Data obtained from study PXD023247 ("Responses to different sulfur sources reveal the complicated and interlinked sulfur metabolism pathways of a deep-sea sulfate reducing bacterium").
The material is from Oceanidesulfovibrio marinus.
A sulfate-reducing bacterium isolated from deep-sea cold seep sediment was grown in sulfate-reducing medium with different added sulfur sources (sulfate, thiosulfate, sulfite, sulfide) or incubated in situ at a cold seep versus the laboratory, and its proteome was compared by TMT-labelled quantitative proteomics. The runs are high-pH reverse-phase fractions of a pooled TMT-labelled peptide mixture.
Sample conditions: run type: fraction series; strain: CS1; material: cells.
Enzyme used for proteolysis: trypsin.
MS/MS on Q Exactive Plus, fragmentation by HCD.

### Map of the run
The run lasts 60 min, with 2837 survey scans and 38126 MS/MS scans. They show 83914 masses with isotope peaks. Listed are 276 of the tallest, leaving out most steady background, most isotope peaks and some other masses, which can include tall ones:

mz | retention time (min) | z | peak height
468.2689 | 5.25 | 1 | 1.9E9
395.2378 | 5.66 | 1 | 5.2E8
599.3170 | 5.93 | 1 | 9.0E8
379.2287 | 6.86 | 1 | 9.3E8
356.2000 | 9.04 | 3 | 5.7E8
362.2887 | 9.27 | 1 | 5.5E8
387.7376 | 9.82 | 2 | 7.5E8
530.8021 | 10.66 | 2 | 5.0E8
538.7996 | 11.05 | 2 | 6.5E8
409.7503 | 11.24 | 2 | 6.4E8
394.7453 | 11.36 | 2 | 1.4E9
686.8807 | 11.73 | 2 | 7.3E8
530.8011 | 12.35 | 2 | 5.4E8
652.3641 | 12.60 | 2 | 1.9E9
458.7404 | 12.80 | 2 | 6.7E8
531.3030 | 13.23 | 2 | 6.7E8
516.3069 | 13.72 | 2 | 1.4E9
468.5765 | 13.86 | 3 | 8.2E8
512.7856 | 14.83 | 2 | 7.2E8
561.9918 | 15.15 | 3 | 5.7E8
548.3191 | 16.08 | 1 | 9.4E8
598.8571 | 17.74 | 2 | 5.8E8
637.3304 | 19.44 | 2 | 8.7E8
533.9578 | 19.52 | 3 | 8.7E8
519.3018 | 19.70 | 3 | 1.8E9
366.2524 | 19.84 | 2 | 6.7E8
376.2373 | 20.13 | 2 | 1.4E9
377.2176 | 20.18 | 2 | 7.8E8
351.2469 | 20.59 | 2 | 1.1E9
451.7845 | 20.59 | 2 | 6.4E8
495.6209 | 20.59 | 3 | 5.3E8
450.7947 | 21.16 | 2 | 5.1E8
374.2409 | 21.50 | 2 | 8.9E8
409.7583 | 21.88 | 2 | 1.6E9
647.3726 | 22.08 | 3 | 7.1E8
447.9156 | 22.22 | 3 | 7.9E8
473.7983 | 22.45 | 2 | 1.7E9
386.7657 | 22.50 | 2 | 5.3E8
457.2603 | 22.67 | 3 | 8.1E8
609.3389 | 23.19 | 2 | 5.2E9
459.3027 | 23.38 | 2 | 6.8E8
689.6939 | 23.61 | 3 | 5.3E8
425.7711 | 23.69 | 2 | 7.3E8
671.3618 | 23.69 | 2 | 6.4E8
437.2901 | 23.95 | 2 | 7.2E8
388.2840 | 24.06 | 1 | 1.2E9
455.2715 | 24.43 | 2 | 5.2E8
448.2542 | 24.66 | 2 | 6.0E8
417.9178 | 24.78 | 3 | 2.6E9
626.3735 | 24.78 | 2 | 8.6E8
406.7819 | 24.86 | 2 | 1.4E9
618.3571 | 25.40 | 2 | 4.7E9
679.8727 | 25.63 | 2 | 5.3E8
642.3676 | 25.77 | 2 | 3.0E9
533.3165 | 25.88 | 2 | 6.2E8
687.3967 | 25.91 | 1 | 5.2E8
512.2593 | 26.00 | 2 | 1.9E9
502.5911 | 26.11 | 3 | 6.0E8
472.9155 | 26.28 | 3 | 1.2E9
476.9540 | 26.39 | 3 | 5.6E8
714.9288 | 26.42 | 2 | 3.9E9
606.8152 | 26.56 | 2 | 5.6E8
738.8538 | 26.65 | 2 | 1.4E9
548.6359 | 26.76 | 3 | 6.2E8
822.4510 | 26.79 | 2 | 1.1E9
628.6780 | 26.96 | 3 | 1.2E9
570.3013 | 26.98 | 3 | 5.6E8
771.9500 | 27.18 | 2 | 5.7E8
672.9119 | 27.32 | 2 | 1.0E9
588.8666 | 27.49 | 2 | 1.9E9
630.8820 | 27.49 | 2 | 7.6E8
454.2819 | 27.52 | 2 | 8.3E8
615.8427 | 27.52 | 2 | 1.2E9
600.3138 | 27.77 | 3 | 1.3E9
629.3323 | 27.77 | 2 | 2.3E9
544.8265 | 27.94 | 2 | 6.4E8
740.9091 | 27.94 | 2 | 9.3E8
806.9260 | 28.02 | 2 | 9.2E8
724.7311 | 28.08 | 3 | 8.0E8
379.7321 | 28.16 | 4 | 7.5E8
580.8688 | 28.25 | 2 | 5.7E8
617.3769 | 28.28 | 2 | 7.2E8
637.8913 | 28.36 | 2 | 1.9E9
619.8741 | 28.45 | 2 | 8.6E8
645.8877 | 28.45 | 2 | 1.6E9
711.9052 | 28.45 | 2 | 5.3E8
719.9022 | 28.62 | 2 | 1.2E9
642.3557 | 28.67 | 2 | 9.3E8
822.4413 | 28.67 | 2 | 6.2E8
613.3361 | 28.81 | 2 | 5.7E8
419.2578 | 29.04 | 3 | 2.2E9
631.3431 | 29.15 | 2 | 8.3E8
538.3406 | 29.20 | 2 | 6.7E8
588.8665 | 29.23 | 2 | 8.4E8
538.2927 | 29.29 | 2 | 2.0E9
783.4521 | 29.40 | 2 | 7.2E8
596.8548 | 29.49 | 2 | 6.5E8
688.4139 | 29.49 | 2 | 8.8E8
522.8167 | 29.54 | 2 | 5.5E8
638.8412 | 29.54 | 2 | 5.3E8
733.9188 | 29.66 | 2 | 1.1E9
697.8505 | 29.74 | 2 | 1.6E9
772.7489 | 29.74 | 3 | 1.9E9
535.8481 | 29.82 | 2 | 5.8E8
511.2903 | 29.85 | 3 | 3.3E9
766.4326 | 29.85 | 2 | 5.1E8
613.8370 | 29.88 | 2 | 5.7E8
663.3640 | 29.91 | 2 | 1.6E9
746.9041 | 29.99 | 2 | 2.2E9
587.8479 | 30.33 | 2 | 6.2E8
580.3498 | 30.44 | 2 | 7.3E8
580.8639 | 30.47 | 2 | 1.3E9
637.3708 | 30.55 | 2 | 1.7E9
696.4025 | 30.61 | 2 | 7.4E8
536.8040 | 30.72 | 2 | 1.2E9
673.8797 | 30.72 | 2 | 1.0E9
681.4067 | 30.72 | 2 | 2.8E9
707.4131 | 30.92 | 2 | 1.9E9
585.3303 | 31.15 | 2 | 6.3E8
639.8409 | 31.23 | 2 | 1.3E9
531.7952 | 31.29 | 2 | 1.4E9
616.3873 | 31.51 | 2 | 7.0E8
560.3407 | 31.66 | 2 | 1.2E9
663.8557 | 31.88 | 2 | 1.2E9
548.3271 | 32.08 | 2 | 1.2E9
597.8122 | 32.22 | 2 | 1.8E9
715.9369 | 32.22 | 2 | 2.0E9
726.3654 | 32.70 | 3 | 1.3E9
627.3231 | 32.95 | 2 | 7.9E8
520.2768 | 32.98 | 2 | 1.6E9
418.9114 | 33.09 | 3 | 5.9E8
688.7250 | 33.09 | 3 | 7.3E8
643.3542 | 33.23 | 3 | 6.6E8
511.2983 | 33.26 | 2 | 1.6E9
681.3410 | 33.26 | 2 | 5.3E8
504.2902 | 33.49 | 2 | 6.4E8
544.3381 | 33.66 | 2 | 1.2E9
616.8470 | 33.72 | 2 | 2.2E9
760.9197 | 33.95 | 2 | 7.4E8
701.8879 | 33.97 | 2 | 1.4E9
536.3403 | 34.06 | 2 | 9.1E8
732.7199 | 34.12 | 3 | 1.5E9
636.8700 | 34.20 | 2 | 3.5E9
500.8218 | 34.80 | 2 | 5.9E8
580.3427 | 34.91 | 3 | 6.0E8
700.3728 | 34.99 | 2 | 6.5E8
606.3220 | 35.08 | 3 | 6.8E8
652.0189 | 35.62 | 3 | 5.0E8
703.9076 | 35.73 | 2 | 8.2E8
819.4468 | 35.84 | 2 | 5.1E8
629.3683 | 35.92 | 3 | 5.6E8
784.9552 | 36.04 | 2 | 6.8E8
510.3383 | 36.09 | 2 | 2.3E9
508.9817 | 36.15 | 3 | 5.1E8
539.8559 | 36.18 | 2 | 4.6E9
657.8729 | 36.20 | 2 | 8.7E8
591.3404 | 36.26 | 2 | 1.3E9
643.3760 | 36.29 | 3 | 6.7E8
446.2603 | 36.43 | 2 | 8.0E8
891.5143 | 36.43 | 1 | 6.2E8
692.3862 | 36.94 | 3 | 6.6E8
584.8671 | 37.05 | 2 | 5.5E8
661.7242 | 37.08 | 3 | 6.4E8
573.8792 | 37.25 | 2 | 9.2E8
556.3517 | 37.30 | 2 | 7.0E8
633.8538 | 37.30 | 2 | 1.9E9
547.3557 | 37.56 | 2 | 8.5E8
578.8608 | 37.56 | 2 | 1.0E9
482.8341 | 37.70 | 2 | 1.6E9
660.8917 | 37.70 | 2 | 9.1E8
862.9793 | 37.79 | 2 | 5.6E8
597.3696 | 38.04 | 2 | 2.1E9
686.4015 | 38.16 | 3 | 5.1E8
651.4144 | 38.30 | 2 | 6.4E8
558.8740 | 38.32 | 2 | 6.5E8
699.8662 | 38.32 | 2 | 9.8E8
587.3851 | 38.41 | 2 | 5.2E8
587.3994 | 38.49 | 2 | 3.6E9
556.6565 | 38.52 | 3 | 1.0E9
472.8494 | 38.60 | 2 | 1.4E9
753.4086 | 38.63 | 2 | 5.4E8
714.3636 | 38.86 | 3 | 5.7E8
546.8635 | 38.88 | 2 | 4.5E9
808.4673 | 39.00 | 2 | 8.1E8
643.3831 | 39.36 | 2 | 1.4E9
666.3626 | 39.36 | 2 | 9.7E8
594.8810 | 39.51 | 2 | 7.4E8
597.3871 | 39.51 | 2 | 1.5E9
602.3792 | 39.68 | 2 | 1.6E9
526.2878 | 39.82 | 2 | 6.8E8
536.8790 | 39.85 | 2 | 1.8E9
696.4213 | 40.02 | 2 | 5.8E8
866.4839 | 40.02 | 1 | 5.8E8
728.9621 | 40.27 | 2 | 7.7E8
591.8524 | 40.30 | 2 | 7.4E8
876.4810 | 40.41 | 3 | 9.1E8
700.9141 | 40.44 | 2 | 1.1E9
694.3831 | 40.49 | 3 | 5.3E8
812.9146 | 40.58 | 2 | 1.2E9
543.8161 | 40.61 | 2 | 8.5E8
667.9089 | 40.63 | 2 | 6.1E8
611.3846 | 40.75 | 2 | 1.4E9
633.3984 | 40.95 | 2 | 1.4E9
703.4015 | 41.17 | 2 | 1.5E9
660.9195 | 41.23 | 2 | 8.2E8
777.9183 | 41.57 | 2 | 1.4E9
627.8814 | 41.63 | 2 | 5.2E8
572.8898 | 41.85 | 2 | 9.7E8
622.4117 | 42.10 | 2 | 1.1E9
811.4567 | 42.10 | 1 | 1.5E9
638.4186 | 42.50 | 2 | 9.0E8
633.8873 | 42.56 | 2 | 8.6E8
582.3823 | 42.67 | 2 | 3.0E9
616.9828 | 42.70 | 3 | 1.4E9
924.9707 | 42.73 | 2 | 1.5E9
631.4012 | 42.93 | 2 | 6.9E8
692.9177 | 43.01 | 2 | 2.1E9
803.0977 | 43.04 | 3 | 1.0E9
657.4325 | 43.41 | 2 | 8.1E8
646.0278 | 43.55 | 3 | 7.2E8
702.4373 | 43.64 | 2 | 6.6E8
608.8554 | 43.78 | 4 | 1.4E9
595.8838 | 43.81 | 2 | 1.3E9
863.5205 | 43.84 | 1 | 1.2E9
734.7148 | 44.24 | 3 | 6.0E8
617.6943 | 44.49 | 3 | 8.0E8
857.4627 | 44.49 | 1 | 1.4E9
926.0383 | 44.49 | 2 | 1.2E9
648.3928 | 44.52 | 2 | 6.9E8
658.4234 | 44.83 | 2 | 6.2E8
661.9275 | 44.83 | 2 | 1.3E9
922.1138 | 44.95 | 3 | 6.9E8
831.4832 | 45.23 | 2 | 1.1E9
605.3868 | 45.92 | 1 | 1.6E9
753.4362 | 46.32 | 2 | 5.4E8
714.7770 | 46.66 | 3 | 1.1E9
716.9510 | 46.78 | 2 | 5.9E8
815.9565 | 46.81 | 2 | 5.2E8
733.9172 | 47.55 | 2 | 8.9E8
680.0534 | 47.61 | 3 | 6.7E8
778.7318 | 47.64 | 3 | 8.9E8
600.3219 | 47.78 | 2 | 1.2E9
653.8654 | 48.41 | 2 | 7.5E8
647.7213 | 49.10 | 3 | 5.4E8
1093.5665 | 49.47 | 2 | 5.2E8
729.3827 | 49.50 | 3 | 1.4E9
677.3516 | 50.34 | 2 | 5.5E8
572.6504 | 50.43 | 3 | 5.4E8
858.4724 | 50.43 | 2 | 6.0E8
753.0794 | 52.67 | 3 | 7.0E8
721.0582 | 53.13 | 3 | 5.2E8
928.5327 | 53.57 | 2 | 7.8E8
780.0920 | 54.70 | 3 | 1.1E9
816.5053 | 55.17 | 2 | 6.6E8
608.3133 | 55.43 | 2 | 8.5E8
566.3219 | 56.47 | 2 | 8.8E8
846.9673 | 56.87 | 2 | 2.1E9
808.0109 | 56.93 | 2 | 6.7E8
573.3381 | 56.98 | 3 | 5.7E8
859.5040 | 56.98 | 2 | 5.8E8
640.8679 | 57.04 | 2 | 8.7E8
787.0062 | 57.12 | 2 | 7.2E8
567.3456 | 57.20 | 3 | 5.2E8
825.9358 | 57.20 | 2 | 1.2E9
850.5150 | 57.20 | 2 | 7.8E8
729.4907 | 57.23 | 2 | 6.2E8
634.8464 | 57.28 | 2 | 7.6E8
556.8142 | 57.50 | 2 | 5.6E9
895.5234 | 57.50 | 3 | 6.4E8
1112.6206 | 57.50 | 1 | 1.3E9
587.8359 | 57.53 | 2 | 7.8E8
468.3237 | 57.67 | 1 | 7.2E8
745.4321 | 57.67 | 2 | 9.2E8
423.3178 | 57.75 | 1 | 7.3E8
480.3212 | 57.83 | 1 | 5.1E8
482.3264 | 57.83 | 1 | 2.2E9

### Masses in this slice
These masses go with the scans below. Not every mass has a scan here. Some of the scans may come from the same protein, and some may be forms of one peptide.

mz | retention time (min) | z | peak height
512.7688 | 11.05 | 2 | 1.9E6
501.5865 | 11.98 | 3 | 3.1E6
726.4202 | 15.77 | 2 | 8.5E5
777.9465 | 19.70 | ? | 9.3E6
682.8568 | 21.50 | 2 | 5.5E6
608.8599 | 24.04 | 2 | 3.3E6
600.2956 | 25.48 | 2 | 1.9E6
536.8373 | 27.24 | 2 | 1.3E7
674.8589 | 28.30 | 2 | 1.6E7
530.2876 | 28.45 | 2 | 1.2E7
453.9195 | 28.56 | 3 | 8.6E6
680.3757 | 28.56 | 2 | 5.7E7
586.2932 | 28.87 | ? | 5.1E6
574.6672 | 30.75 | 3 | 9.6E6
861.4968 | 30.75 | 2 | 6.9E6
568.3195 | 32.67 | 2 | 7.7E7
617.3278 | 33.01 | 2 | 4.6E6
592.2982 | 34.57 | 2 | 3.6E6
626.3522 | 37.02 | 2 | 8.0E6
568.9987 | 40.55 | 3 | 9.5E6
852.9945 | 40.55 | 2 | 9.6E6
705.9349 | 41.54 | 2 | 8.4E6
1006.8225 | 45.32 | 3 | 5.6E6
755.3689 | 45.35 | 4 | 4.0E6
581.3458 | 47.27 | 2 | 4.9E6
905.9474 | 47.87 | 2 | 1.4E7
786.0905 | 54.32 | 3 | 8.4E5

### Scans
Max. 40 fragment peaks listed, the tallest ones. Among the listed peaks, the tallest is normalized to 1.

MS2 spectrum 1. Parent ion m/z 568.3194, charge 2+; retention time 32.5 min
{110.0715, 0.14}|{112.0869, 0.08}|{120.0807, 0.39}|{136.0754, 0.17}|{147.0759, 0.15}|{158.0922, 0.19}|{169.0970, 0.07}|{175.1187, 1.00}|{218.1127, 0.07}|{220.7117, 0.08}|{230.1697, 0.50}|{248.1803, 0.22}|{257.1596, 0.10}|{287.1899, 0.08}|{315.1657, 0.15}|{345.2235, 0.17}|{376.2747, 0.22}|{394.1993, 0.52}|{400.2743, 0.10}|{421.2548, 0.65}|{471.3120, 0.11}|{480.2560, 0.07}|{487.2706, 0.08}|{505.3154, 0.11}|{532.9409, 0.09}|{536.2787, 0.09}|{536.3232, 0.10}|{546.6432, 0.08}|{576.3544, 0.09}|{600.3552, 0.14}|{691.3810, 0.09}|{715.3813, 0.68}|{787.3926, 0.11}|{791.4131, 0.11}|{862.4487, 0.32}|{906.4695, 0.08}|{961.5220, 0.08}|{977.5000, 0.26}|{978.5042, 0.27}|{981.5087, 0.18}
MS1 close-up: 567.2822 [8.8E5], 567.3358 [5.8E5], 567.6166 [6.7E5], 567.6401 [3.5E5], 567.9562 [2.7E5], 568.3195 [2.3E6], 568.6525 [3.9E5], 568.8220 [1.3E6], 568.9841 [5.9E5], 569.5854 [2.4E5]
Match: (+229.16)-GLEFDAVR (prob. 98%)
Source protein: ABC transporter ATP-binding protein (DQK91_19540, A0A6P1ZCY3)
Ions assigned:
* 112.0869 = imm. R-NH3
* 120.0807 = imm. F
* 158.0922 = y1-NH3+
* 175.1187 = y1+
* 230.1697 = tag ion
* 257.1596 = y2-NH3+
* 287.1899 = b1+
* 345.2235 = y3+
* 400.2743 = b2+
* 791.4131 = b5+
* 862.4487 = b6+
* 961.5220 = b7+

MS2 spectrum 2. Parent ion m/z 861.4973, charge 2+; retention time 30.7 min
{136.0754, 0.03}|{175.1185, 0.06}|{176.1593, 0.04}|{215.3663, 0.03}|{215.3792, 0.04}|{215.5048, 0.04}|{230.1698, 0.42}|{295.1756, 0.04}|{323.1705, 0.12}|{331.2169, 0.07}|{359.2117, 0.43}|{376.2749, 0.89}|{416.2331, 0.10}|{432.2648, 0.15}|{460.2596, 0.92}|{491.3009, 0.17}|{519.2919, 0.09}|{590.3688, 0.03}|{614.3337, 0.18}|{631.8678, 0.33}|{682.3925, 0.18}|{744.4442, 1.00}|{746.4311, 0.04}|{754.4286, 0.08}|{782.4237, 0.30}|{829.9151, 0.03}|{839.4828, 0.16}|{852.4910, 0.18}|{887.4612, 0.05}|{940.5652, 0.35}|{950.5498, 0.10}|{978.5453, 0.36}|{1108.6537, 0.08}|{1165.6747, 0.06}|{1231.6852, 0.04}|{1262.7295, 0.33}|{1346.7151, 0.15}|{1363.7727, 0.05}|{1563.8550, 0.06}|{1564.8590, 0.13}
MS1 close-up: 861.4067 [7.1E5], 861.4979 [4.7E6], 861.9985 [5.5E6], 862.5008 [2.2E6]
Match: (+229.16)-ETPGPAPVPGVDK(+229.16) (prob. 99%)
Source protein: SpoIID/LytB domain-containing protein (E8L03_00835, A0ABX6NCS7)
Ions assigned:
* 230.1698 = tag ion
* 323.1705 = PGPA internal
* 331.2169 = a1+
* 359.2117 = b1+
* 376.2749 = y1+
* 432.2648 = a2+
* 460.2596 = b2+
* 491.3009 = y2+
* 519.2919 = PGPAPV internal
* 590.3688 = y3+
* 614.3337 = b4+
* 631.8678 = y11++
* 682.3925 = y12++
* 744.4442 = y5+
* 754.4286 = a6+
* 782.4237 = b6+
* 852.4910 = p-H2O++
* 940.5652 = y7+
* 950.5498 = a8+
* 978.5453 = b8+
* 1108.6537 = y9+
* 1165.6747 = y10+
* 1231.6852 = b11+
* 1262.7295 = y11+
* 1346.7151 = b12+
* 1363.7727 = y12+

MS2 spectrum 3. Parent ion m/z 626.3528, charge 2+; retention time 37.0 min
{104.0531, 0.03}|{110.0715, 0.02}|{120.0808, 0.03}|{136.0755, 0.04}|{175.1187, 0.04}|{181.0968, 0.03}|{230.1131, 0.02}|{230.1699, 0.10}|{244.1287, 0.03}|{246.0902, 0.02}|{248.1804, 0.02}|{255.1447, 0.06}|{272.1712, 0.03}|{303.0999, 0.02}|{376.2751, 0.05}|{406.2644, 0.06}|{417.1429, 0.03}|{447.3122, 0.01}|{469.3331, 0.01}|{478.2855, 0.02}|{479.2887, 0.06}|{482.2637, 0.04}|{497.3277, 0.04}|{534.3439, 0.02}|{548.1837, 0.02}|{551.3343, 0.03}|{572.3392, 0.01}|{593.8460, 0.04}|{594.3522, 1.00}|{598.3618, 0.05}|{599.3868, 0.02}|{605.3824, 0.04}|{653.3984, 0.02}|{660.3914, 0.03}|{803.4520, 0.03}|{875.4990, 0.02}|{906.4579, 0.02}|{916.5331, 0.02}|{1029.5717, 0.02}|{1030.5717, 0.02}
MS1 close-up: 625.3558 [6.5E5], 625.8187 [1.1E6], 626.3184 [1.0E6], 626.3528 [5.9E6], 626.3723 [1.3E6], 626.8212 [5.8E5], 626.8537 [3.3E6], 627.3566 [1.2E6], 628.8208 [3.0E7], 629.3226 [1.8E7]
Match: (+229.16)-M(+15.99)FETIIPR (prob. 90%)
Source protein: ParA family protein (DQK91_04135, A0A6P1ZN73)
Ions assigned:
* 104.0531 = imm. M
* 120.0808 = imm. F
* 175.1187 = y1+
* 230.1699 = tag ion
* 255.1447 = y2-NH3+
* 272.1712 = y2+
* 594.3522 = p-CH4SO++
* 599.3868 = y5+
* 803.4520 = b5-CH4SO+
* 875.4990 = y7+
* 916.5331 = b6-CH4SO+

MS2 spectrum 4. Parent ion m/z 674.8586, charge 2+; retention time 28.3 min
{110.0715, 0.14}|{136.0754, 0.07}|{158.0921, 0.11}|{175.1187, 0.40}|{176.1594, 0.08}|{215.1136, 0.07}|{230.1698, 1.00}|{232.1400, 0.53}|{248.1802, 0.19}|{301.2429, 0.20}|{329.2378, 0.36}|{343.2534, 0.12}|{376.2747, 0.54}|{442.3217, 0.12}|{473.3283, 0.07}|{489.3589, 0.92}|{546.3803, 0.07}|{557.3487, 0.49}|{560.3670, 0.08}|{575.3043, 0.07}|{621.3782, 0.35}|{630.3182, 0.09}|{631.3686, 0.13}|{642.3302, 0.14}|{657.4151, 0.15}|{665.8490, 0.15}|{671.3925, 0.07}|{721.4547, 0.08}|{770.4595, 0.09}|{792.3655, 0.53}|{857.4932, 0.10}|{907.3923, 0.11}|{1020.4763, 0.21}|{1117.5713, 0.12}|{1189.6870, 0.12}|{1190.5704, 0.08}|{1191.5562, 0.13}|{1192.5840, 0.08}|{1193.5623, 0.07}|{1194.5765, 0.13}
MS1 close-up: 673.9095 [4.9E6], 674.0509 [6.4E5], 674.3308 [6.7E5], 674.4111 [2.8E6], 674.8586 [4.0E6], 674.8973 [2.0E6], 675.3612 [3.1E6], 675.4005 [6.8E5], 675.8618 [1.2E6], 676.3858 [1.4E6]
Match: (+229.16)-VLDGGVSMEGR (prob. 99%)
Source protein: SpoIID/LytB domain-containing protein (E8L03_00835, A0ABX6NCS7)
Ions assigned:
* 158.0921 = y1-NH3+
* 175.1187 = y1+
* 215.1136 = y2-NH3+
* 230.1698 = tag ion
* 232.1400 = y2+
* 301.2429 = a1+
* 329.2378 = b1+
* 442.3217 = b2+
* 557.3487 = b3+
* 665.8490 = p-H2O++
* 671.3925 = b5+
* 770.4595 = b6+
* 792.3655 = y8+
* 857.4932 = b7+
* 907.3923 = y9+
* 1020.4763 = y10+
* 1117.5713 = b9+

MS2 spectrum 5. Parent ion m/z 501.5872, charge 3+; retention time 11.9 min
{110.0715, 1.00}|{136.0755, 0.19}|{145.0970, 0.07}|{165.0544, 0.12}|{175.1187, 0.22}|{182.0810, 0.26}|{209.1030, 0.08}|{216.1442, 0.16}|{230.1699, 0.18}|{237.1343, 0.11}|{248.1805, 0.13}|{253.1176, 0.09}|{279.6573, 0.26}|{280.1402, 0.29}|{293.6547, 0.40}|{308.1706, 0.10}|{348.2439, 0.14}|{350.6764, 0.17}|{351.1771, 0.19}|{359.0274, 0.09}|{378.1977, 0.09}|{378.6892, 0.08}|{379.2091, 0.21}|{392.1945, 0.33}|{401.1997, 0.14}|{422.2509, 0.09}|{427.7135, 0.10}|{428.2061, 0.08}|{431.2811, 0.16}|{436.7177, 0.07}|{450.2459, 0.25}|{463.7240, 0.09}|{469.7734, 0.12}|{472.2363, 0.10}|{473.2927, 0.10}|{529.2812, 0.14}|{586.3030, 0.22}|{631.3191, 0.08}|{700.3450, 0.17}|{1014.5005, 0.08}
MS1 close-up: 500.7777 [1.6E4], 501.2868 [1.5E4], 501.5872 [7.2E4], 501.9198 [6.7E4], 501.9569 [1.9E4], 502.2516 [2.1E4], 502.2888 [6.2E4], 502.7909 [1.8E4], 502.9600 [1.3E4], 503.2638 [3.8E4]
Match: not identified

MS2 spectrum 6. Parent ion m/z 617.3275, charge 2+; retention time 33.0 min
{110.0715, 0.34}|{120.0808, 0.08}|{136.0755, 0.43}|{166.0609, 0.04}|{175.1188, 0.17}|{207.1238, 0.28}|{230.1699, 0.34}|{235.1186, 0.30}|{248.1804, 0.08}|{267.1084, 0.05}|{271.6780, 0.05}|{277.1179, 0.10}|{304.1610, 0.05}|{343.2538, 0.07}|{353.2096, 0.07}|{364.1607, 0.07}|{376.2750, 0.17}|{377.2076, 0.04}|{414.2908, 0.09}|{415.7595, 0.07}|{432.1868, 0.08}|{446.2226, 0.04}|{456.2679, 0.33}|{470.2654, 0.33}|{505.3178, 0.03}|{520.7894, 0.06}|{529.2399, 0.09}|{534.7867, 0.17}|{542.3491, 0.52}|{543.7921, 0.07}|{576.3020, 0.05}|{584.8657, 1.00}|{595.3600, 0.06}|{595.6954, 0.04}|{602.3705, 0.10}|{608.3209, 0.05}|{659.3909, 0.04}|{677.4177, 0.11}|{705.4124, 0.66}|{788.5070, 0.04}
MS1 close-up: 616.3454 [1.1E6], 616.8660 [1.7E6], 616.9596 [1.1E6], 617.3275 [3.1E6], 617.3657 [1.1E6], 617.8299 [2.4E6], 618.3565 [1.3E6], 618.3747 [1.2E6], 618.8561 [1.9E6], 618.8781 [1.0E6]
Match: (+229.16)-LAQYPHEF (prob. 99%)
Source protein: ABC transporter ATP-binding protein (DQK91_19540, A0A6P1ZCY3)
Ions assigned:
* 110.0715 = imm. H
* 120.0808 = imm. F
* 136.0755 = imm. Y
* 207.1238 = PH-CO internal
* 230.1699 = tag ion
* 235.1186 = PH internal
* 267.1084 = HE internal
* 277.1179 = y2-H2O+
* 343.2538 = b1+
* 364.1607 = PHE internal
* 414.2908 = b2+
* 432.1868 = y3+
* 470.2654 = b6++
* 529.2399 = y4+
* 534.7867 = b7++
* 542.3491 = b3+
* 608.3209 = p-H2O++
* 677.4177 = a4+
* 705.4124 = b4+

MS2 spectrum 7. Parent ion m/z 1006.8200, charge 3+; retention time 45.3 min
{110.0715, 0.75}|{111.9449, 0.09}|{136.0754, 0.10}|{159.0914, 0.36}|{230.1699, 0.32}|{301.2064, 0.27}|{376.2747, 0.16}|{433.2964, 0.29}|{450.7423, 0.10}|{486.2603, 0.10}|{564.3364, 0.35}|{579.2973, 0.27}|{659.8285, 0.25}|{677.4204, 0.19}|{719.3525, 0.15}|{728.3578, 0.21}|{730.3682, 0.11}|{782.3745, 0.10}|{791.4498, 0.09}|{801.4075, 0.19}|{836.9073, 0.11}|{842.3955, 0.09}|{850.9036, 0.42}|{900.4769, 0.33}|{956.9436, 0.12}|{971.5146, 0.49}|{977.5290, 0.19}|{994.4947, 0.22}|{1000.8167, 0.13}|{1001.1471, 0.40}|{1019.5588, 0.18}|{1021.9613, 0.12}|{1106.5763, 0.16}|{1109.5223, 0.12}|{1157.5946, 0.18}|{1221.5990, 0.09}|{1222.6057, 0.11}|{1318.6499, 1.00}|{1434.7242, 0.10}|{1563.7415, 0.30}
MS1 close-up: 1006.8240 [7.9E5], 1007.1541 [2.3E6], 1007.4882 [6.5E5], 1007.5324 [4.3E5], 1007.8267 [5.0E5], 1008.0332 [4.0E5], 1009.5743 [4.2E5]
Match: (+229.16)-AWNEAVAWYNEHPDEGNEIMGK(+229.16) (prob. 99%)
Source protein: Aliphatic sulfonate ABC transporter substrate-binding protein (E8L03_00975, A0ABX6NAG7)
Ions assigned:
* 110.0715 = imm. H
* 136.0754 = imm. Y
* 159.0914 = imm. W
* 230.1699 = tag ion
* 301.2064 = b1+
* 376.2747 = y1+
* 433.2964 = y2+
* 564.3364 = y3+
* 659.8285 = y10++
* 677.4204 = y4+
* 719.3525 = y11-H2O++
* 728.3578 = y11++
* 730.3682 = b4+
* 801.4075 = b5+
* 842.3955 = b12-NH3++
* 850.9036 = b12++
* 900.4769 = b6+
* 956.9436 = b14++
* 971.5146 = b7+
* 977.5290 = y7+
* 1000.8167 = p-H2O+++
* 1001.1471 = p-NH3+++
* 1106.5763 = y8+
* 1109.5223 = y17++
* 1157.5946 = b8+
* 1221.5990 = y9+
* 1222.6057 = y9+ isotope
* 1318.6499 = y10+
* 1563.7415 = b11+

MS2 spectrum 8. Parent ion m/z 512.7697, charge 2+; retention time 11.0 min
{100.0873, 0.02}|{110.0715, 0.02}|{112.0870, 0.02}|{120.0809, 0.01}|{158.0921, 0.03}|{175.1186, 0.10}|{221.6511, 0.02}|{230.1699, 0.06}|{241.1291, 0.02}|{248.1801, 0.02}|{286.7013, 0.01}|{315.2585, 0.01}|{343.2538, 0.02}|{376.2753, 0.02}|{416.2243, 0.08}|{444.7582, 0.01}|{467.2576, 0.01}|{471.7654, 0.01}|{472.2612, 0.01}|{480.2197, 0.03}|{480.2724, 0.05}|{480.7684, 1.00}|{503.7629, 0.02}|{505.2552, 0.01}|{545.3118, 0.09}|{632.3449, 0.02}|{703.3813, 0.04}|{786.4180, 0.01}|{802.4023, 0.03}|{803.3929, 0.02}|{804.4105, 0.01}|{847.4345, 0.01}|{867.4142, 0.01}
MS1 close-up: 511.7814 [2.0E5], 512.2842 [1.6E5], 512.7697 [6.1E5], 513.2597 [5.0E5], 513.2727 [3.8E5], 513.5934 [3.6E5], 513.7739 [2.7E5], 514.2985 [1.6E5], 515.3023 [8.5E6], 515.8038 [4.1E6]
Match: (+229.16)-LSDSAM(+15.99)R (prob. 99%)
Source protein: ABC transporter ATP-binding protein (DQK91_19540, A0A6P1ZCY3)
Ions assigned:
* 112.0870 = imm. R-NH3
* 158.0921 = y1-NH3+
* 175.1186 = y1+
* 230.1699 = tag ion
* 315.2585 = a1+
* 343.2538 = b1+
* 416.2243 = y4-CH4SO+
* 480.2197 = y4+
* 480.7684 = p-CH4SO++
* 503.7629 = p-H2O++
* 545.3118 = b3+
* 632.3449 = b4+
* 703.3813 = b5+
* 786.4180 = b6-CH4SO+

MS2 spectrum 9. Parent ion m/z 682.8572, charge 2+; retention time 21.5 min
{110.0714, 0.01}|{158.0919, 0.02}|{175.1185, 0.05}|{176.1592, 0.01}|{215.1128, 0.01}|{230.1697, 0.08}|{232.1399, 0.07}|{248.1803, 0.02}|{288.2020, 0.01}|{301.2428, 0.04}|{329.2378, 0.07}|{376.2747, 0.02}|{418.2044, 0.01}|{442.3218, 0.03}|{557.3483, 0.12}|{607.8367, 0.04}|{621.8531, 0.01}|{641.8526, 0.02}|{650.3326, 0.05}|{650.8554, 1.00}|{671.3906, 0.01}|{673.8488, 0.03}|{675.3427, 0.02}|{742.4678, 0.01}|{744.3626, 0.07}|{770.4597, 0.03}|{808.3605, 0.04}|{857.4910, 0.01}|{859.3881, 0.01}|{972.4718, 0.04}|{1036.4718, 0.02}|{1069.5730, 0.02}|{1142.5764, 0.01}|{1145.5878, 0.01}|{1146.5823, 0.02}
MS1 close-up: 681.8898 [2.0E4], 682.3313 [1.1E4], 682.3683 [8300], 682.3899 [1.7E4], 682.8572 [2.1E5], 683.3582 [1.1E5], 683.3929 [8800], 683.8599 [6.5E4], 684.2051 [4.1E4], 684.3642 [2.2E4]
Relative to scan 4, this peptide measures about 16.00 Da heavier. The peaks in common include that scan's b1+, b2+, b3+, b5+, b6+, b7+, y1+ and y2+. Moved by the same mass: that scan's y8+ to 808.3605, y10+ to 1036.4718.
Match: (+229.16)-VLDGGVSM(+15.99)EGR (prob. 99%)
Source protein: SpoIID/LytB domain-containing protein (E8L03_00835, A0ABX6NCS7)
Ions assigned:
* 158.0919 = y1-NH3+
* 175.1185 = y1+
* 215.1128 = y2-NH3+
* 230.1697 = tag ion
* 232.1399 = y2+
* 301.2428 = a1+
* 329.2378 = b1+
* 442.3218 = b2+
* 557.3483 = b3+
* 650.8554 = p-CH4SO++
* 671.3906 = b5+
* 673.8488 = p-H2O++
* 742.4678 = a6+
* 744.3626 = y8-CH4SO+
* 770.4597 = b6+
* 808.3605 = y8+
* 857.4910 = b7+
* 859.3881 = y9-CH4SO+
* 972.4718 = y10-CH4SO+
* 1036.4718 = y10+
* 1069.5730 = b9-CH4SO+

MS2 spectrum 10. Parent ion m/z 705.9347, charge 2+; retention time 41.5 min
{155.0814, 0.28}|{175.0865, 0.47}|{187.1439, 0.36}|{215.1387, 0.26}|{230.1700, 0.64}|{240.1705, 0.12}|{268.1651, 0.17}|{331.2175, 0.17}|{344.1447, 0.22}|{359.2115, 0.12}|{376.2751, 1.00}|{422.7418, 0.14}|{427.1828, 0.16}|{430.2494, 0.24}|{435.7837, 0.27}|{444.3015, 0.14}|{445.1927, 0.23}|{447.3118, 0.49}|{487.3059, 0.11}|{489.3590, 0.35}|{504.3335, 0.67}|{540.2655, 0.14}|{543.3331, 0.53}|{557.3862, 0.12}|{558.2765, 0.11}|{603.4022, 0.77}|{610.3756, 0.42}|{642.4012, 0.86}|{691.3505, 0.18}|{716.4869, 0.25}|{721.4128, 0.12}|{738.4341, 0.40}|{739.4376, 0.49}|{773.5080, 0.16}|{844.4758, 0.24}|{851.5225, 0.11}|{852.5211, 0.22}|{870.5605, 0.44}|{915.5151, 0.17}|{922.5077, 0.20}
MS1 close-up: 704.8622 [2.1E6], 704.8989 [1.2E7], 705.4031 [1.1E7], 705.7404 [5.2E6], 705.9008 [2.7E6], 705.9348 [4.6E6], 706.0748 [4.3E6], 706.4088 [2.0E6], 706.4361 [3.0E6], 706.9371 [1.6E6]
Match: (+229.16)-TILSYDIK(+229.16) (prob. 98%)
Source protein: ParA family protein (DQK91_04135, A0A6P1ZN73)
Ions assigned:
* 230.1700 = tag ion
* 331.2175 = b1+
* 376.2751 = y1+
* 444.3015 = b2+
* 489.3590 = y2+
* 557.3862 = b3+
* 922.5077 = b6+

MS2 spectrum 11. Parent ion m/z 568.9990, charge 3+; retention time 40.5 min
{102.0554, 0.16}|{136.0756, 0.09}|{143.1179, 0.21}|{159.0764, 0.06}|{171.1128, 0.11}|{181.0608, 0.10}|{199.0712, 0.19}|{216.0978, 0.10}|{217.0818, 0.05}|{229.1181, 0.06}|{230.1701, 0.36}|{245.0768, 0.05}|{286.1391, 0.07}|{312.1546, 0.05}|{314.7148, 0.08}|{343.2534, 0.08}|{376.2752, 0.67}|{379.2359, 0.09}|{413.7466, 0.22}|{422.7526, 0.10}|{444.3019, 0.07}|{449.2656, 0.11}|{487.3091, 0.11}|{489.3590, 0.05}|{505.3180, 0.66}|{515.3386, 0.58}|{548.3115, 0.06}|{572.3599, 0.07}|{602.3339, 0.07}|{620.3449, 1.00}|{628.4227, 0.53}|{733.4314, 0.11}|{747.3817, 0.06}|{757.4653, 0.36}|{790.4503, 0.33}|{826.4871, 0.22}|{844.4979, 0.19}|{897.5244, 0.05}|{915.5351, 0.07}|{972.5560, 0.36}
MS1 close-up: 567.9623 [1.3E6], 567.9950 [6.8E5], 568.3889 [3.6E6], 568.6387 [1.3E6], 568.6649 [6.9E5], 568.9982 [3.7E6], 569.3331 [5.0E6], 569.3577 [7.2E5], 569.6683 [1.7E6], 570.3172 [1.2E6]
Match: (+229.16)-LTAIESAGLDEK(+229.16) (prob. 99%)
Source protein: Aliphatic sulfonate ABC transporter substrate-binding protein (E8L03_00975, A0ABX6NAG7)
Ions assigned:
* 102.0554 = imm. E
* 143.1179 = GL-CO internal
* 159.0764 = SA internal
* 171.1128 = GL internal
* 199.0712 = ES-H2O internal
* 216.0978 = SAG internal
* 217.0818 = ES internal
* 229.1181 = LD internal
* 230.1701 = tag ion
* 245.0768 = DE internal
* 286.1391 = GLD internal
* 343.2534 = b1+
* 376.2752 = y1+
* 444.3019 = b2+
* 487.3091 = y2-H2O+
* 505.3180 = y2+
* 515.3386 = b3+
* 602.3339 = y3-H2O+
* 620.3449 = y3+
* 628.4227 = b4+
* 733.4314 = y4+
* 757.4653 = b5+
* 790.4503 = y5+
* 826.4871 = b6-H2O+
* 844.4979 = b6+
* 897.5244 = b7-H2O+
* 915.5351 = b7+
* 972.5560 = b8+

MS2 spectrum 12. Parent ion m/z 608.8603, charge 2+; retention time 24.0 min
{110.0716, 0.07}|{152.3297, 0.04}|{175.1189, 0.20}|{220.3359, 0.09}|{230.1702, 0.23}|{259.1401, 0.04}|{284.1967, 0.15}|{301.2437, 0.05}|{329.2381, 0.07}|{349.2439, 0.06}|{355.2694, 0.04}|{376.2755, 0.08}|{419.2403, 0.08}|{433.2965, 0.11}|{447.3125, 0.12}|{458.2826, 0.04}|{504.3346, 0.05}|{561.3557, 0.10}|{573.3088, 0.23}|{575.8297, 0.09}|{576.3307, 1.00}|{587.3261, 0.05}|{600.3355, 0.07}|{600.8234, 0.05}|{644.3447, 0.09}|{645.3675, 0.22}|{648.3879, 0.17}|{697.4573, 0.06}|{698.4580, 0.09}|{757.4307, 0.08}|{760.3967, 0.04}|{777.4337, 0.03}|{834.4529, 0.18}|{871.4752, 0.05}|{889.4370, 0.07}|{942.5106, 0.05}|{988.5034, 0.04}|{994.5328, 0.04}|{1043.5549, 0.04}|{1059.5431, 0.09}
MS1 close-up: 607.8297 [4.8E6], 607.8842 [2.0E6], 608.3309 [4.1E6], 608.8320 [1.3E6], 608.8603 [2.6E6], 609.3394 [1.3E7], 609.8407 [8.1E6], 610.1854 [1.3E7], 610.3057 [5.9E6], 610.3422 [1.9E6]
Match: LGLVGESGAGK(+229.16) (prob. 99%)
Source protein: ABC transporter ATP-binding protein (DQK91_19540, A0A6P1ZCY3)
Ions assigned:
* 230.1702 = tag ion
* 284.1967 = b3+
* 376.2755 = y1+
* 433.2965 = y2+
* 504.3346 = y3+
* 561.3557 = y4+
* 648.3879 = y5+
* 760.3967 = y6-NH3+
* 777.4337 = y6+
* 834.4529 = y7+

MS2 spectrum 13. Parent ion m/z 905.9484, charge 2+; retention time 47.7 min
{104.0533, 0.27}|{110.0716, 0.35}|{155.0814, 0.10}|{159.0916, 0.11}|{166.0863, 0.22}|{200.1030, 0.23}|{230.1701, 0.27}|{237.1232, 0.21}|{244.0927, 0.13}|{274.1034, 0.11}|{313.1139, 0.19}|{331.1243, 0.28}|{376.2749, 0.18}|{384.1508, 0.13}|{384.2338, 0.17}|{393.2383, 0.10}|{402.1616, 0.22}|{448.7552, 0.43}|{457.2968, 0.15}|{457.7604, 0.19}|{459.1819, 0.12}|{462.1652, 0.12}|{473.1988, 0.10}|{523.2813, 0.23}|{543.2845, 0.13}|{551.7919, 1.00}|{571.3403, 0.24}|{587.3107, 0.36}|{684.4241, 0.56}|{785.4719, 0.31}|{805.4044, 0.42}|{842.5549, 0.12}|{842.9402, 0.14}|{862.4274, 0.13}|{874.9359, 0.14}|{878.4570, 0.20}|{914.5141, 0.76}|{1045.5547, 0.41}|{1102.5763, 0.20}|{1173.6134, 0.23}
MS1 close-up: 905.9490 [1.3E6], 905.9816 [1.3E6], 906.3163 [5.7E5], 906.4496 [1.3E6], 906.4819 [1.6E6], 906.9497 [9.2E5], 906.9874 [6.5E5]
Match: (+229.16)-NINITEMGASDAGAAF (prob. 99%)
Source protein: Aliphatic sulfonate ABC transporter substrate-binding protein (E8L03_00975, A0ABX6NAG7)
Ions assigned:
* 104.0533 = imm. M
* 166.0863 = y1+
* 200.1030 = AGA internal
* 230.1701 = tag ion
* 237.1232 = y2+
* 244.0927 = DAG internal
* 274.1034 = ASD internal
* 331.1243 = GASD internal
* 457.2968 = b2+
* 571.3403 = b3+
* 684.4241 = b4+
* 785.4719 = b5+
* 914.5141 = b6+
* 1045.5547 = b7+
* 1102.5763 = b8+
* 1173.6134 = b9+

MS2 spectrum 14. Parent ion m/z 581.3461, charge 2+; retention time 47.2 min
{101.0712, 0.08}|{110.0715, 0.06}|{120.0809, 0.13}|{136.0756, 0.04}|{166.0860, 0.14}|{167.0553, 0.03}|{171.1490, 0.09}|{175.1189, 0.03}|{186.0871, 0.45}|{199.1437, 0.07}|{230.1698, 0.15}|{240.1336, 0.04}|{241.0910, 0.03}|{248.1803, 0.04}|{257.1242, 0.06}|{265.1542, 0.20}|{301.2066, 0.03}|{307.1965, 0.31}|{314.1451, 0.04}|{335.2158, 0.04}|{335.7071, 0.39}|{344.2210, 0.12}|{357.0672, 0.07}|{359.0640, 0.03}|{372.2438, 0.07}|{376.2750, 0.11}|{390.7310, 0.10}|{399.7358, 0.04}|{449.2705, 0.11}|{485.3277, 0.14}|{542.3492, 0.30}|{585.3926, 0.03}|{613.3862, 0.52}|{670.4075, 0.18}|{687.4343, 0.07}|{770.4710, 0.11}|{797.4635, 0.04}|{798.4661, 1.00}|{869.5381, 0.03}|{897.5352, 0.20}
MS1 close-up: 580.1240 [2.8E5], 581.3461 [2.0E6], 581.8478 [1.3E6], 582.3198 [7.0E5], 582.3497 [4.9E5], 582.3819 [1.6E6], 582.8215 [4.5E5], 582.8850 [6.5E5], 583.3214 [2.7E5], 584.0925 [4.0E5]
Match: (+229.16)-AALGAGQVVF (prob. 99%)
Source protein: Single-stranded-DNA-specific exonuclease RecJ (recJ, A0A6P1ZB21)
Ions assigned:
* 101.0712 = imm. Q
* 120.0809 = imm. F
* 166.0860 = y1+
* 171.1490 = VV-CO internal
* 186.0871 = GQ internal
* 199.1437 = VV internal
* 230.1698 = tag ion
* 257.1242 = AGQ internal
* 265.1542 = y2+
* 301.2066 = b1+
* 314.1451 = GAGQ internal
* 372.2438 = b2+
* 485.3277 = b3+
* 542.3492 = b4+
* 585.3926 = a5+
* 613.3862 = b5+
* 670.4075 = b6+
* 770.4710 = a7+
* 798.4661 = b7+
* 869.5381 = a8+
* 897.5352 = b8+

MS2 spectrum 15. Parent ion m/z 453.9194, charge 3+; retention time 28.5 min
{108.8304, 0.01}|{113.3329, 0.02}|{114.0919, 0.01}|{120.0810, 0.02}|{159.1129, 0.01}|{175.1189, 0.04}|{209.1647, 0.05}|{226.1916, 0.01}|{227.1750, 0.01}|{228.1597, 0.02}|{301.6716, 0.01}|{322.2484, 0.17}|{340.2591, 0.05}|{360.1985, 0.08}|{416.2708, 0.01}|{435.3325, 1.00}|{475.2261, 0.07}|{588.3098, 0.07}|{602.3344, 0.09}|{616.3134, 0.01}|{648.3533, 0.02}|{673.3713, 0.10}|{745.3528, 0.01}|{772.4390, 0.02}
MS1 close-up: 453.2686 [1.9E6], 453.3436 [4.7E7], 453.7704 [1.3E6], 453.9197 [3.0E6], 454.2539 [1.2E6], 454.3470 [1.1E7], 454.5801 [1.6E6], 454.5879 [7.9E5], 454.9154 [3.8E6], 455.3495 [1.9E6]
Match: (+229.16)-SVADAVLDGQR (prob. 99%)
Source protein: Cyclic dehypoxanthine futalosine synthase (mqnC, A0ABX6NMS6)
Ions assigned:
* 175.1189 = y1+
* 360.1985 = y3+
* 416.2708 = b2+
* 475.2261 = y4+
* 588.3098 = y5+
* 602.3344 = b4+
* 673.3713 = b5+
* 772.4390 = b6+

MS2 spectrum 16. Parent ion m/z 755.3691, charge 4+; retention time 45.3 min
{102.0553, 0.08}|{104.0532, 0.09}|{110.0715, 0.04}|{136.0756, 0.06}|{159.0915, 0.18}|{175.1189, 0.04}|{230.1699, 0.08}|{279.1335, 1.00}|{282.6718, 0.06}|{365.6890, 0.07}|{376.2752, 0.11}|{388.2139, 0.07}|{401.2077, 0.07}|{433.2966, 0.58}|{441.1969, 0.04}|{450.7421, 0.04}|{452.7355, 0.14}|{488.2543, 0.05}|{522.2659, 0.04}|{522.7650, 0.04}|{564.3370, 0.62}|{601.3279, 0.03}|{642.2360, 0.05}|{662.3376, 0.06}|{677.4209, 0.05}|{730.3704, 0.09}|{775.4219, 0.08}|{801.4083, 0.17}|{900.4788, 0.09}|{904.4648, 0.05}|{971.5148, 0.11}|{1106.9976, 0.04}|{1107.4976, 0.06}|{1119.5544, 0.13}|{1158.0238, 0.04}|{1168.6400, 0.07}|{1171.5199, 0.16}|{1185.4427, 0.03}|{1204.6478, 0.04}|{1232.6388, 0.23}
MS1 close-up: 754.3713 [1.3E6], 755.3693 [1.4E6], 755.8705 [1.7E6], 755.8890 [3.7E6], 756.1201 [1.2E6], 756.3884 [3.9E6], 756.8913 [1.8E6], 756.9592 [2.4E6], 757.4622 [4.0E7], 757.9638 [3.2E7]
The same neutral mass as scan 7, at another charge and at about the same time. The peaks in common include scan 7's b4+, b5+, b6+, b7+, y1+, y2+, y3+ and y4+.
Match: (+229.16)-AWNEAVAWYNEHPDEGNEIMGK(+229.16) (prob. 90%)
Source protein: Aliphatic sulfonate ABC transporter substrate-binding protein (E8L03_00975, A0ABX6NAG7)
Ions assigned:
* 102.0553 = imm. E
* 104.0532 = imm. M
* 110.0715 = imm. H
* 136.0756 = imm. Y
* 159.0915 = imm. W
* 230.1699 = tag ion
* 282.6718 = y3++
* 376.2752 = y1+
* 433.2966 = y2+
* 564.3370 = y3+
* 601.3279 = b3+
* 642.2360 = PDEGNE internal
* 677.4209 = y4+
* 730.3704 = b4+
* 801.4083 = b5+
* 900.4788 = b6+
* 971.5148 = b7+
* 1106.9976 = b17++
* 1107.4976 = b17++ isotope
* 1171.5199 = b18++

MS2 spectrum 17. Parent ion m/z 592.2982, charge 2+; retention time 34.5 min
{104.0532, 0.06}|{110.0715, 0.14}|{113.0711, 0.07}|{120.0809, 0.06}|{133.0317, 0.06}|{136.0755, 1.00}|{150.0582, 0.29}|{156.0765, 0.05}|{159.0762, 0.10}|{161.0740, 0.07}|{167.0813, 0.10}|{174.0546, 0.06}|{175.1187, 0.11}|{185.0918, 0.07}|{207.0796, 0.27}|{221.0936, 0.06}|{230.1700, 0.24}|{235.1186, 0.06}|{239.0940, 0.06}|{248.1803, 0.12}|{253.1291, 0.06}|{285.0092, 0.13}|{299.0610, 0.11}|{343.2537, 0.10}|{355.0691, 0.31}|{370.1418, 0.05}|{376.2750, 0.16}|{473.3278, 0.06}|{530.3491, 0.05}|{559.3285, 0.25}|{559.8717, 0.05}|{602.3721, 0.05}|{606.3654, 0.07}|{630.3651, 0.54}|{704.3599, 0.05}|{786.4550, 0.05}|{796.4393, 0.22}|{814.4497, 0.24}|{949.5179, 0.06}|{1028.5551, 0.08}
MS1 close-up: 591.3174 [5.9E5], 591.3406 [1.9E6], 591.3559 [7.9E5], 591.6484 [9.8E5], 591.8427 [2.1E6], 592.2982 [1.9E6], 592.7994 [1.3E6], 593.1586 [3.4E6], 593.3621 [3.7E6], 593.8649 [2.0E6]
Match: (+229.16)-LSEAPSYGM (prob. 99%)
Source protein: ParA family protein (DQK91_04135, A0A6P1ZN73)
Ions assigned:
* 104.0532 = imm. M
* 136.0755 = imm. Y
* 150.0582 = y1+
* 167.0813 = PS-H2O internal
* 185.0918 = PS internal
* 207.0796 = y2+
* 221.0936 = YG internal
* 230.1700 = tag ion
* 343.2537 = b1+
* 370.1418 = y3+
* 559.3285 = b3+
* 602.3721 = a4+
* 630.3651 = b4+
* 786.4550 = a6+
* 796.4393 = b6-H2O+
* 814.4497 = b6+

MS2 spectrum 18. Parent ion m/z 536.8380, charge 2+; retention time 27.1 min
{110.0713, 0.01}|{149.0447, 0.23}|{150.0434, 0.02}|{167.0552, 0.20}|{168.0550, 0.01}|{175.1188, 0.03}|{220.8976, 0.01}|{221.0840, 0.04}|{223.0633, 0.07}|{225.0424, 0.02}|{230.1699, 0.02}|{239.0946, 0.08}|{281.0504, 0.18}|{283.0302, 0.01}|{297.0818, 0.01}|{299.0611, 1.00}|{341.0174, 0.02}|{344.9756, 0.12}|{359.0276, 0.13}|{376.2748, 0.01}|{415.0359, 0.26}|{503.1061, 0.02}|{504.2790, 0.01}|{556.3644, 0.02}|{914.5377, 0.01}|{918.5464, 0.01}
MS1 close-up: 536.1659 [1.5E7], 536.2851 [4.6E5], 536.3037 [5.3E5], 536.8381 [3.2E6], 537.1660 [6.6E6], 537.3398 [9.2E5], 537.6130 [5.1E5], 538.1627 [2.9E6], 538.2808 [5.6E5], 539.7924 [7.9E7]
Match: (+229.16)-GGLVLGTAR (prob. 90%)
Source protein: FAD-binding protein (E8L03_07500, A0ABX6NEQ8)
Ions assigned:
* 175.1188 = y1+
* 230.1699 = tag ion
* 556.3644 = b4+

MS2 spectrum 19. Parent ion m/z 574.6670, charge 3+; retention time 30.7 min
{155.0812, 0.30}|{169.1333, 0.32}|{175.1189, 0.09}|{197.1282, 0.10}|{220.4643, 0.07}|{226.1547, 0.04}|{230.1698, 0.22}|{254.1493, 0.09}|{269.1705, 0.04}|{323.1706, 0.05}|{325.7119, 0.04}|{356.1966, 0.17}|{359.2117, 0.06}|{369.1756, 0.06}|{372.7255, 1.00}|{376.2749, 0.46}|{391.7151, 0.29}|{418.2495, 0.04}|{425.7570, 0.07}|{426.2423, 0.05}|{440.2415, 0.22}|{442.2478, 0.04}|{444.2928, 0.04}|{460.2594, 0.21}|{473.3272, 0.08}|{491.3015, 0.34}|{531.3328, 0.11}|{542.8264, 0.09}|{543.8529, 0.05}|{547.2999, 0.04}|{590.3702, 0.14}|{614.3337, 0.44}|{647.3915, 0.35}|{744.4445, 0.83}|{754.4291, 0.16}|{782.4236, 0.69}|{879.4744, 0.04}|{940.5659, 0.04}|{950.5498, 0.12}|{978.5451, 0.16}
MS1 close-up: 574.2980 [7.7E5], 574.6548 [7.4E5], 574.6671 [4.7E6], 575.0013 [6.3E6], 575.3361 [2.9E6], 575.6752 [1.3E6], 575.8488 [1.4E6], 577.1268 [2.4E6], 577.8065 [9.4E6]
Same neutral mass as scan 2, at another charge and at about the same time. The peaks in common include scan 2's b4+, b6+, b8+, y1+, y2+, y3+, y5+ and y7+.
Match: (+229.16)-ETPGPAPVPGVDK(+229.16) (prob. 99%)
Source protein: SpoIID/LytB domain-containing protein (E8L03_00835, A0ABX6NCS7)
Ions assigned:
* 155.0812 = PG internal
* 169.1333 = PV-CO internal
* 197.1282 = PV internal
* 230.1698 = tag ion
* 254.1493 = VPG internal
* 323.1706 = PGPA internal
* 359.2117 = b1+
* 369.1756 = PGVD internal
* 372.7255 = y5++
* 376.2749 = y1+
* 442.2478 = b2-H2O+
* 460.2594 = b2+
* 491.3015 = y2+
* 590.3702 = y3+
* 614.3337 = b4+
* 647.3915 = y4+
* 744.4445 = y5+
* 754.4291 = a6+
* 782.4236 = b6+
* 879.4744 = b7+
* 940.5659 = y7+
* 950.5498 = a8+
* 978.5451 = b8+

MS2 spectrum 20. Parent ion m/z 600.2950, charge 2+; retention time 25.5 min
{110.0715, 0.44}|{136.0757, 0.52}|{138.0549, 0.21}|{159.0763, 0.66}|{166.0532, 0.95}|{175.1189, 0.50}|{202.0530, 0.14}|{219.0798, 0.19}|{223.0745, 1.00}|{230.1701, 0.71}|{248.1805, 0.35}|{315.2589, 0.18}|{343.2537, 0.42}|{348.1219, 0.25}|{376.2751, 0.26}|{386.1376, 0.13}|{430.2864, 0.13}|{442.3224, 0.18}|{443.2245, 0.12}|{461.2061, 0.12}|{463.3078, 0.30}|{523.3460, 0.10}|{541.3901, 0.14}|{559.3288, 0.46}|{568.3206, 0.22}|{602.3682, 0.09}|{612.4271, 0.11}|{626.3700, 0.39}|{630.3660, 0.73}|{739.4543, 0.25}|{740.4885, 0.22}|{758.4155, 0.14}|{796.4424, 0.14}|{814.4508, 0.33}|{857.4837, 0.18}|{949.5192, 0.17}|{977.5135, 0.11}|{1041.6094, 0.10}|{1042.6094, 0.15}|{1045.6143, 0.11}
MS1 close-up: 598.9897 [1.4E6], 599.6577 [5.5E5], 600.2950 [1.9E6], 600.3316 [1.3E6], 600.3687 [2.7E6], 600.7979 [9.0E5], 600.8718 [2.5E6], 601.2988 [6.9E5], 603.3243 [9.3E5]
Compared with scan 17, the neutral mass is about 15.99 Da heavier. The peaks in common include that scan's b1+, b3+, b4+ and b6+. Shifted by that mass: that scan's y1+ to 166.0532, y2+ to 223.0745, y3+ to 386.1376.
Match: (+229.16)-LSEAPSYGM(+15.99) (prob. 99%)
Source protein: ParA family protein (DQK91_04135, A0A6P1ZN73)
Ions assigned:
* 136.0757 = imm. Y
* 159.0763 = y2-CH4SO+
* 166.0532 = y1+
* 223.0745 = y2+
* 230.1701 = tag ion
* 315.2589 = a1+
* 343.2537 = b1+
* 386.1376 = y3+
* 430.2864 = b2+
* 559.3288 = b3+
* 602.3682 = a4+
* 630.3660 = b4+
* 796.4424 = b6-H2O+
* 814.4508 = b6+
* 949.5192 = a7+
* 977.5135 = b7+

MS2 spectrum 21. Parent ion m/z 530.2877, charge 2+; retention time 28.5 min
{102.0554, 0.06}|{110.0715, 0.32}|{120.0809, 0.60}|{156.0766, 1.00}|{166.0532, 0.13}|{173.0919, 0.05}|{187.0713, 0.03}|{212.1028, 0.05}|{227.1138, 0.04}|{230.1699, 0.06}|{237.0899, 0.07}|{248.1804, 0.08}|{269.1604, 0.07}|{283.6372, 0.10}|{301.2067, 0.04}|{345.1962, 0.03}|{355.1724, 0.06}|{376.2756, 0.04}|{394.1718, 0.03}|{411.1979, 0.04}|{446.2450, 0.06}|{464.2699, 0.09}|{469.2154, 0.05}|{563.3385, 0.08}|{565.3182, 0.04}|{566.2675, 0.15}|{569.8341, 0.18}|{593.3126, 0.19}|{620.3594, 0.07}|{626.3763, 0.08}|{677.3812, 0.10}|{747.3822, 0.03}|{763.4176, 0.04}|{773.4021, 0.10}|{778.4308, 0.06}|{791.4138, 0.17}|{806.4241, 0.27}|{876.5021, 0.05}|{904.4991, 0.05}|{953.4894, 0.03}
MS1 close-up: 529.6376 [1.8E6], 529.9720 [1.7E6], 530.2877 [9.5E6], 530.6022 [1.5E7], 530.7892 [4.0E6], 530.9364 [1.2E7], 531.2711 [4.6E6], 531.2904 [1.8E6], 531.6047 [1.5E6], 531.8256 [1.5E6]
Match: (+229.16)-DTFPTIH (prob. 95%)
Source protein: Cyclic dehypoxanthine futalosine synthase (mqnC, A0ABX6NMS6)
Ions assigned:
* 110.0715 = imm. H
* 120.0809 = imm. F
* 156.0766 = y1+
* 230.1699 = tag ion
* 269.1604 = y2+
* 345.1962 = b1+
* 446.2450 = b2+
* 565.3182 = a3+
* 593.3126 = b3+
* 763.4176 = a5+
* 773.4021 = b5-H2O+
* 791.4138 = b5+
* 876.5021 = a6+
* 904.4991 = b6+

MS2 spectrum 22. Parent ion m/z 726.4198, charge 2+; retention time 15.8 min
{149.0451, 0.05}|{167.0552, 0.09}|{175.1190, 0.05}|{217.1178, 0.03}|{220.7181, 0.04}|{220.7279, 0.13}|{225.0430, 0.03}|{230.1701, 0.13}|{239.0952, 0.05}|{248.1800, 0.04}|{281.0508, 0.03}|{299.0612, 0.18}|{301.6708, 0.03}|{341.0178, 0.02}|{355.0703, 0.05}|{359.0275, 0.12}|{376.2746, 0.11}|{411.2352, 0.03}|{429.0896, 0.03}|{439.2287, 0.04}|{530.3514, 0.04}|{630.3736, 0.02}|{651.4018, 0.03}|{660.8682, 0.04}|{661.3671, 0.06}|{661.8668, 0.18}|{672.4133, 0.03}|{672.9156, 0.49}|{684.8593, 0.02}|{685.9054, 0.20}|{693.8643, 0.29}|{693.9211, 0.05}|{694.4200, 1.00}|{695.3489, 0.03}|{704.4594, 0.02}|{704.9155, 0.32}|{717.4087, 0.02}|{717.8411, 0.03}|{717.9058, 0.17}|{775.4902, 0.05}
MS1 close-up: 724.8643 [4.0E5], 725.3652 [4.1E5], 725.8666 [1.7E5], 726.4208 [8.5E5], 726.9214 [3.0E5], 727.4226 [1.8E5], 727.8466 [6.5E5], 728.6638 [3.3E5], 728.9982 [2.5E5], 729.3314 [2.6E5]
Match: not identified

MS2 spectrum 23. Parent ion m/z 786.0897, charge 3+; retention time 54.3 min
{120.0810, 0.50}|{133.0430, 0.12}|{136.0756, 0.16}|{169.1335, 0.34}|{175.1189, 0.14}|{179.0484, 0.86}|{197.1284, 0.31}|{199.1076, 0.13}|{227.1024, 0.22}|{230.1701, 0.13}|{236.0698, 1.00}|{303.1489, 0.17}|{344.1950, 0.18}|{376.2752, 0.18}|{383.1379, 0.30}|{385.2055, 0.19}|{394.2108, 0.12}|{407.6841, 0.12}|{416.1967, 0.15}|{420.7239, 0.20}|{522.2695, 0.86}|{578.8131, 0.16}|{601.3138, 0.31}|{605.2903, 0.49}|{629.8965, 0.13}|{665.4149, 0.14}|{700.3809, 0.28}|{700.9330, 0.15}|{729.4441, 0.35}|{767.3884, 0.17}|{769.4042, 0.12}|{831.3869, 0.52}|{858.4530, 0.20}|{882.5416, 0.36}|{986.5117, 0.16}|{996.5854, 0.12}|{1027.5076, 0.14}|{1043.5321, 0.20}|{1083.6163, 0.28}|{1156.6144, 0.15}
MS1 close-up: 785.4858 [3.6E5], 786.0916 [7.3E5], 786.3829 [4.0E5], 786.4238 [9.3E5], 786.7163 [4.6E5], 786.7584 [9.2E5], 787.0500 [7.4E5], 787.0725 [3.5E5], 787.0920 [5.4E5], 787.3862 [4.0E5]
Match: (+229.16)-GM(+15.99)GNPEPVFVSNPVEVLGLR (prob. 90%)
Source protein: Single-stranded-DNA-specific exonuclease RecJ (recJ, A0A6P1ZB21)
Ions assigned:
* 120.0810 = imm. F
* 175.1189 = y1+
* 230.1701 = tag ion
* 344.1950 = PVF internal
* 605.2903 = b4+
* 767.3884 = b6-CH4SO+
* 831.3869 = b6+
* 882.5416 = y8+
* 996.5854 = y9+
* 1027.5076 = b8+
* 1083.6163 = y10+

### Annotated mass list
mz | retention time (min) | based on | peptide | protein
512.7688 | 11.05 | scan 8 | (+229.16)-LSDSAM(+15.99)R | ABC transporter ATP-binding protein (A0A6P1ZCY3)
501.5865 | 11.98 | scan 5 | unknown | -
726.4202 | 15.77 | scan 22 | unknown | -
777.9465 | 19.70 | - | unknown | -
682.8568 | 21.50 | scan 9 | (+229.16)-VLDGGVSM(+15.99)EGR | SpoIID/LytB domain-containing protein (A0ABX6NCS7)
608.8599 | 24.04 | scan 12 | LGLVGESGAGK(+229.16) | ABC transporter ATP-binding protein (A0A6P1ZCY3)
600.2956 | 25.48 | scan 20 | (+229.16)-LSEAPSYGM(+15.99) | ParA family protein (A0A6P1ZN73)
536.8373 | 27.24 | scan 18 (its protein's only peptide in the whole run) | (+229.16)-GGLVLGTAR | FAD-binding protein (A0ABX6NEQ8) (rests on one peptide)
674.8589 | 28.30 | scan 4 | (+229.16)-VLDGGVSMEGR | SpoIID/LytB domain-containing protein (A0ABX6NCS7)
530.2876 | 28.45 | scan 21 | (+229.16)-DTFPTIH | mqnC
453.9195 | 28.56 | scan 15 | (+229.16)-SVADAVLDGQR | mqnC
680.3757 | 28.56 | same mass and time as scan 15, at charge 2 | (+229.16)-SVADAVLDGQR | mqnC
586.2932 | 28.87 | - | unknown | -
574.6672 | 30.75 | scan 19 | (+229.16)-ETPGPAPVPGVDK(+229.16) | SpoIID/LytB domain-containing protein (A0ABX6NCS7)
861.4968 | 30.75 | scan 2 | (+229.16)-ETPGPAPVPGVDK(+229.16) | SpoIID/LytB domain-containing protein (A0ABX6NCS7)
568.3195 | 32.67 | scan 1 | (+229.16)-GLEFDAVR | ABC transporter ATP-binding protein (A0A6P1ZCY3)
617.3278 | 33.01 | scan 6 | (+229.16)-LAQYPHEF | ABC transporter ATP-binding protein (A0A6P1ZCY3)
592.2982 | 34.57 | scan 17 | (+229.16)-LSEAPSYGM | ParA family protein (A0A6P1ZN73)
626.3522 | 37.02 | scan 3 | (+229.16)-M(+15.99)FETIIPR | ParA family protein (A0A6P1ZN73)
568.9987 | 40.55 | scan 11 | (+229.16)-LTAIESAGLDEK(+229.16) | Aliphatic sulfonate ABC transporter substrate-binding protein (A0ABX6NAG7)
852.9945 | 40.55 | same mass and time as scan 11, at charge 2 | (+229.16)-LTAIESAGLDEK(+229.16) | Aliphatic sulfonate ABC transporter substrate-binding protein (A0ABX6NAG7)
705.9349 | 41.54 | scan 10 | (+229.16)-TILSYDIK(+229.16) | ParA family protein (A0A6P1ZN73)
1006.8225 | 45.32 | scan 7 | (+229.16)-AWNEAVAWYNEHPDEGNEIMGK(+229.16) | Aliphatic sulfonate ABC transporter substrate-binding protein (A0ABX6NAG7)
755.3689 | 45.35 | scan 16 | (+229.16)-AWNEAVAWYNEHPDEGNEIMGK(+229.16) | Aliphatic sulfonate ABC transporter substrate-binding protein (A0ABX6NAG7)
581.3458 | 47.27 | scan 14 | (+229.16)-AALGAGQVVF | recJ
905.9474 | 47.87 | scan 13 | (+229.16)-NINITEMGASDAGAAF | Aliphatic sulfonate ABC transporter substrate-binding protein (A0ABX6NAG7)
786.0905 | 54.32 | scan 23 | (+229.16)-GM(+15.99)GNPEPVFVSNPVEVLGLR | recJ

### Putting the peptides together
- Scans 1, 6, 8 and 12: 4 peptides of ABC transporter ATP-binding protein (DQK91_19540, A0A6P1ZCY3). These scans cover residues 24-31, 43-53, 85-91 and 154-161 of its 347 residues.
- Scans 2, 4, 9 and 19: 2 peptides of SpoIID/LytB domain-containing protein (E8L03_00835, A0ABX6NCS7). These scans cover residues 163-175 and 224-234 of its 531 residues.
- Scans 3, 10, 17 and 20: 3 peptides of ParA family protein (DQK91_04135, A0A6P1ZN73). These scans cover residues 208-215 and 219-235 of its 259 residues.
- Scans 7, 11, 13 and 16: 3 peptides of Aliphatic sulfonate ABC transporter substrate-binding protein (E8L03_00975, A0ABX6NAG7). These scans cover residues 147-174 and 235-256 of its 329 residues.
- Scans 14 and 23: 2 peptides of Single-stranded-DNA-specific exonuclease RecJ (recJ, A0A6P1ZB21). These scans cover residues 286-295 and 492-511 of its 581 residues.
- Scans 15 and 21: 2 peptides of Cyclic dehypoxanthine futalosine synthase (mqnC, A0ABX6NMS6). These scans cover residues 11-21 and 143-149 of its 381 residues.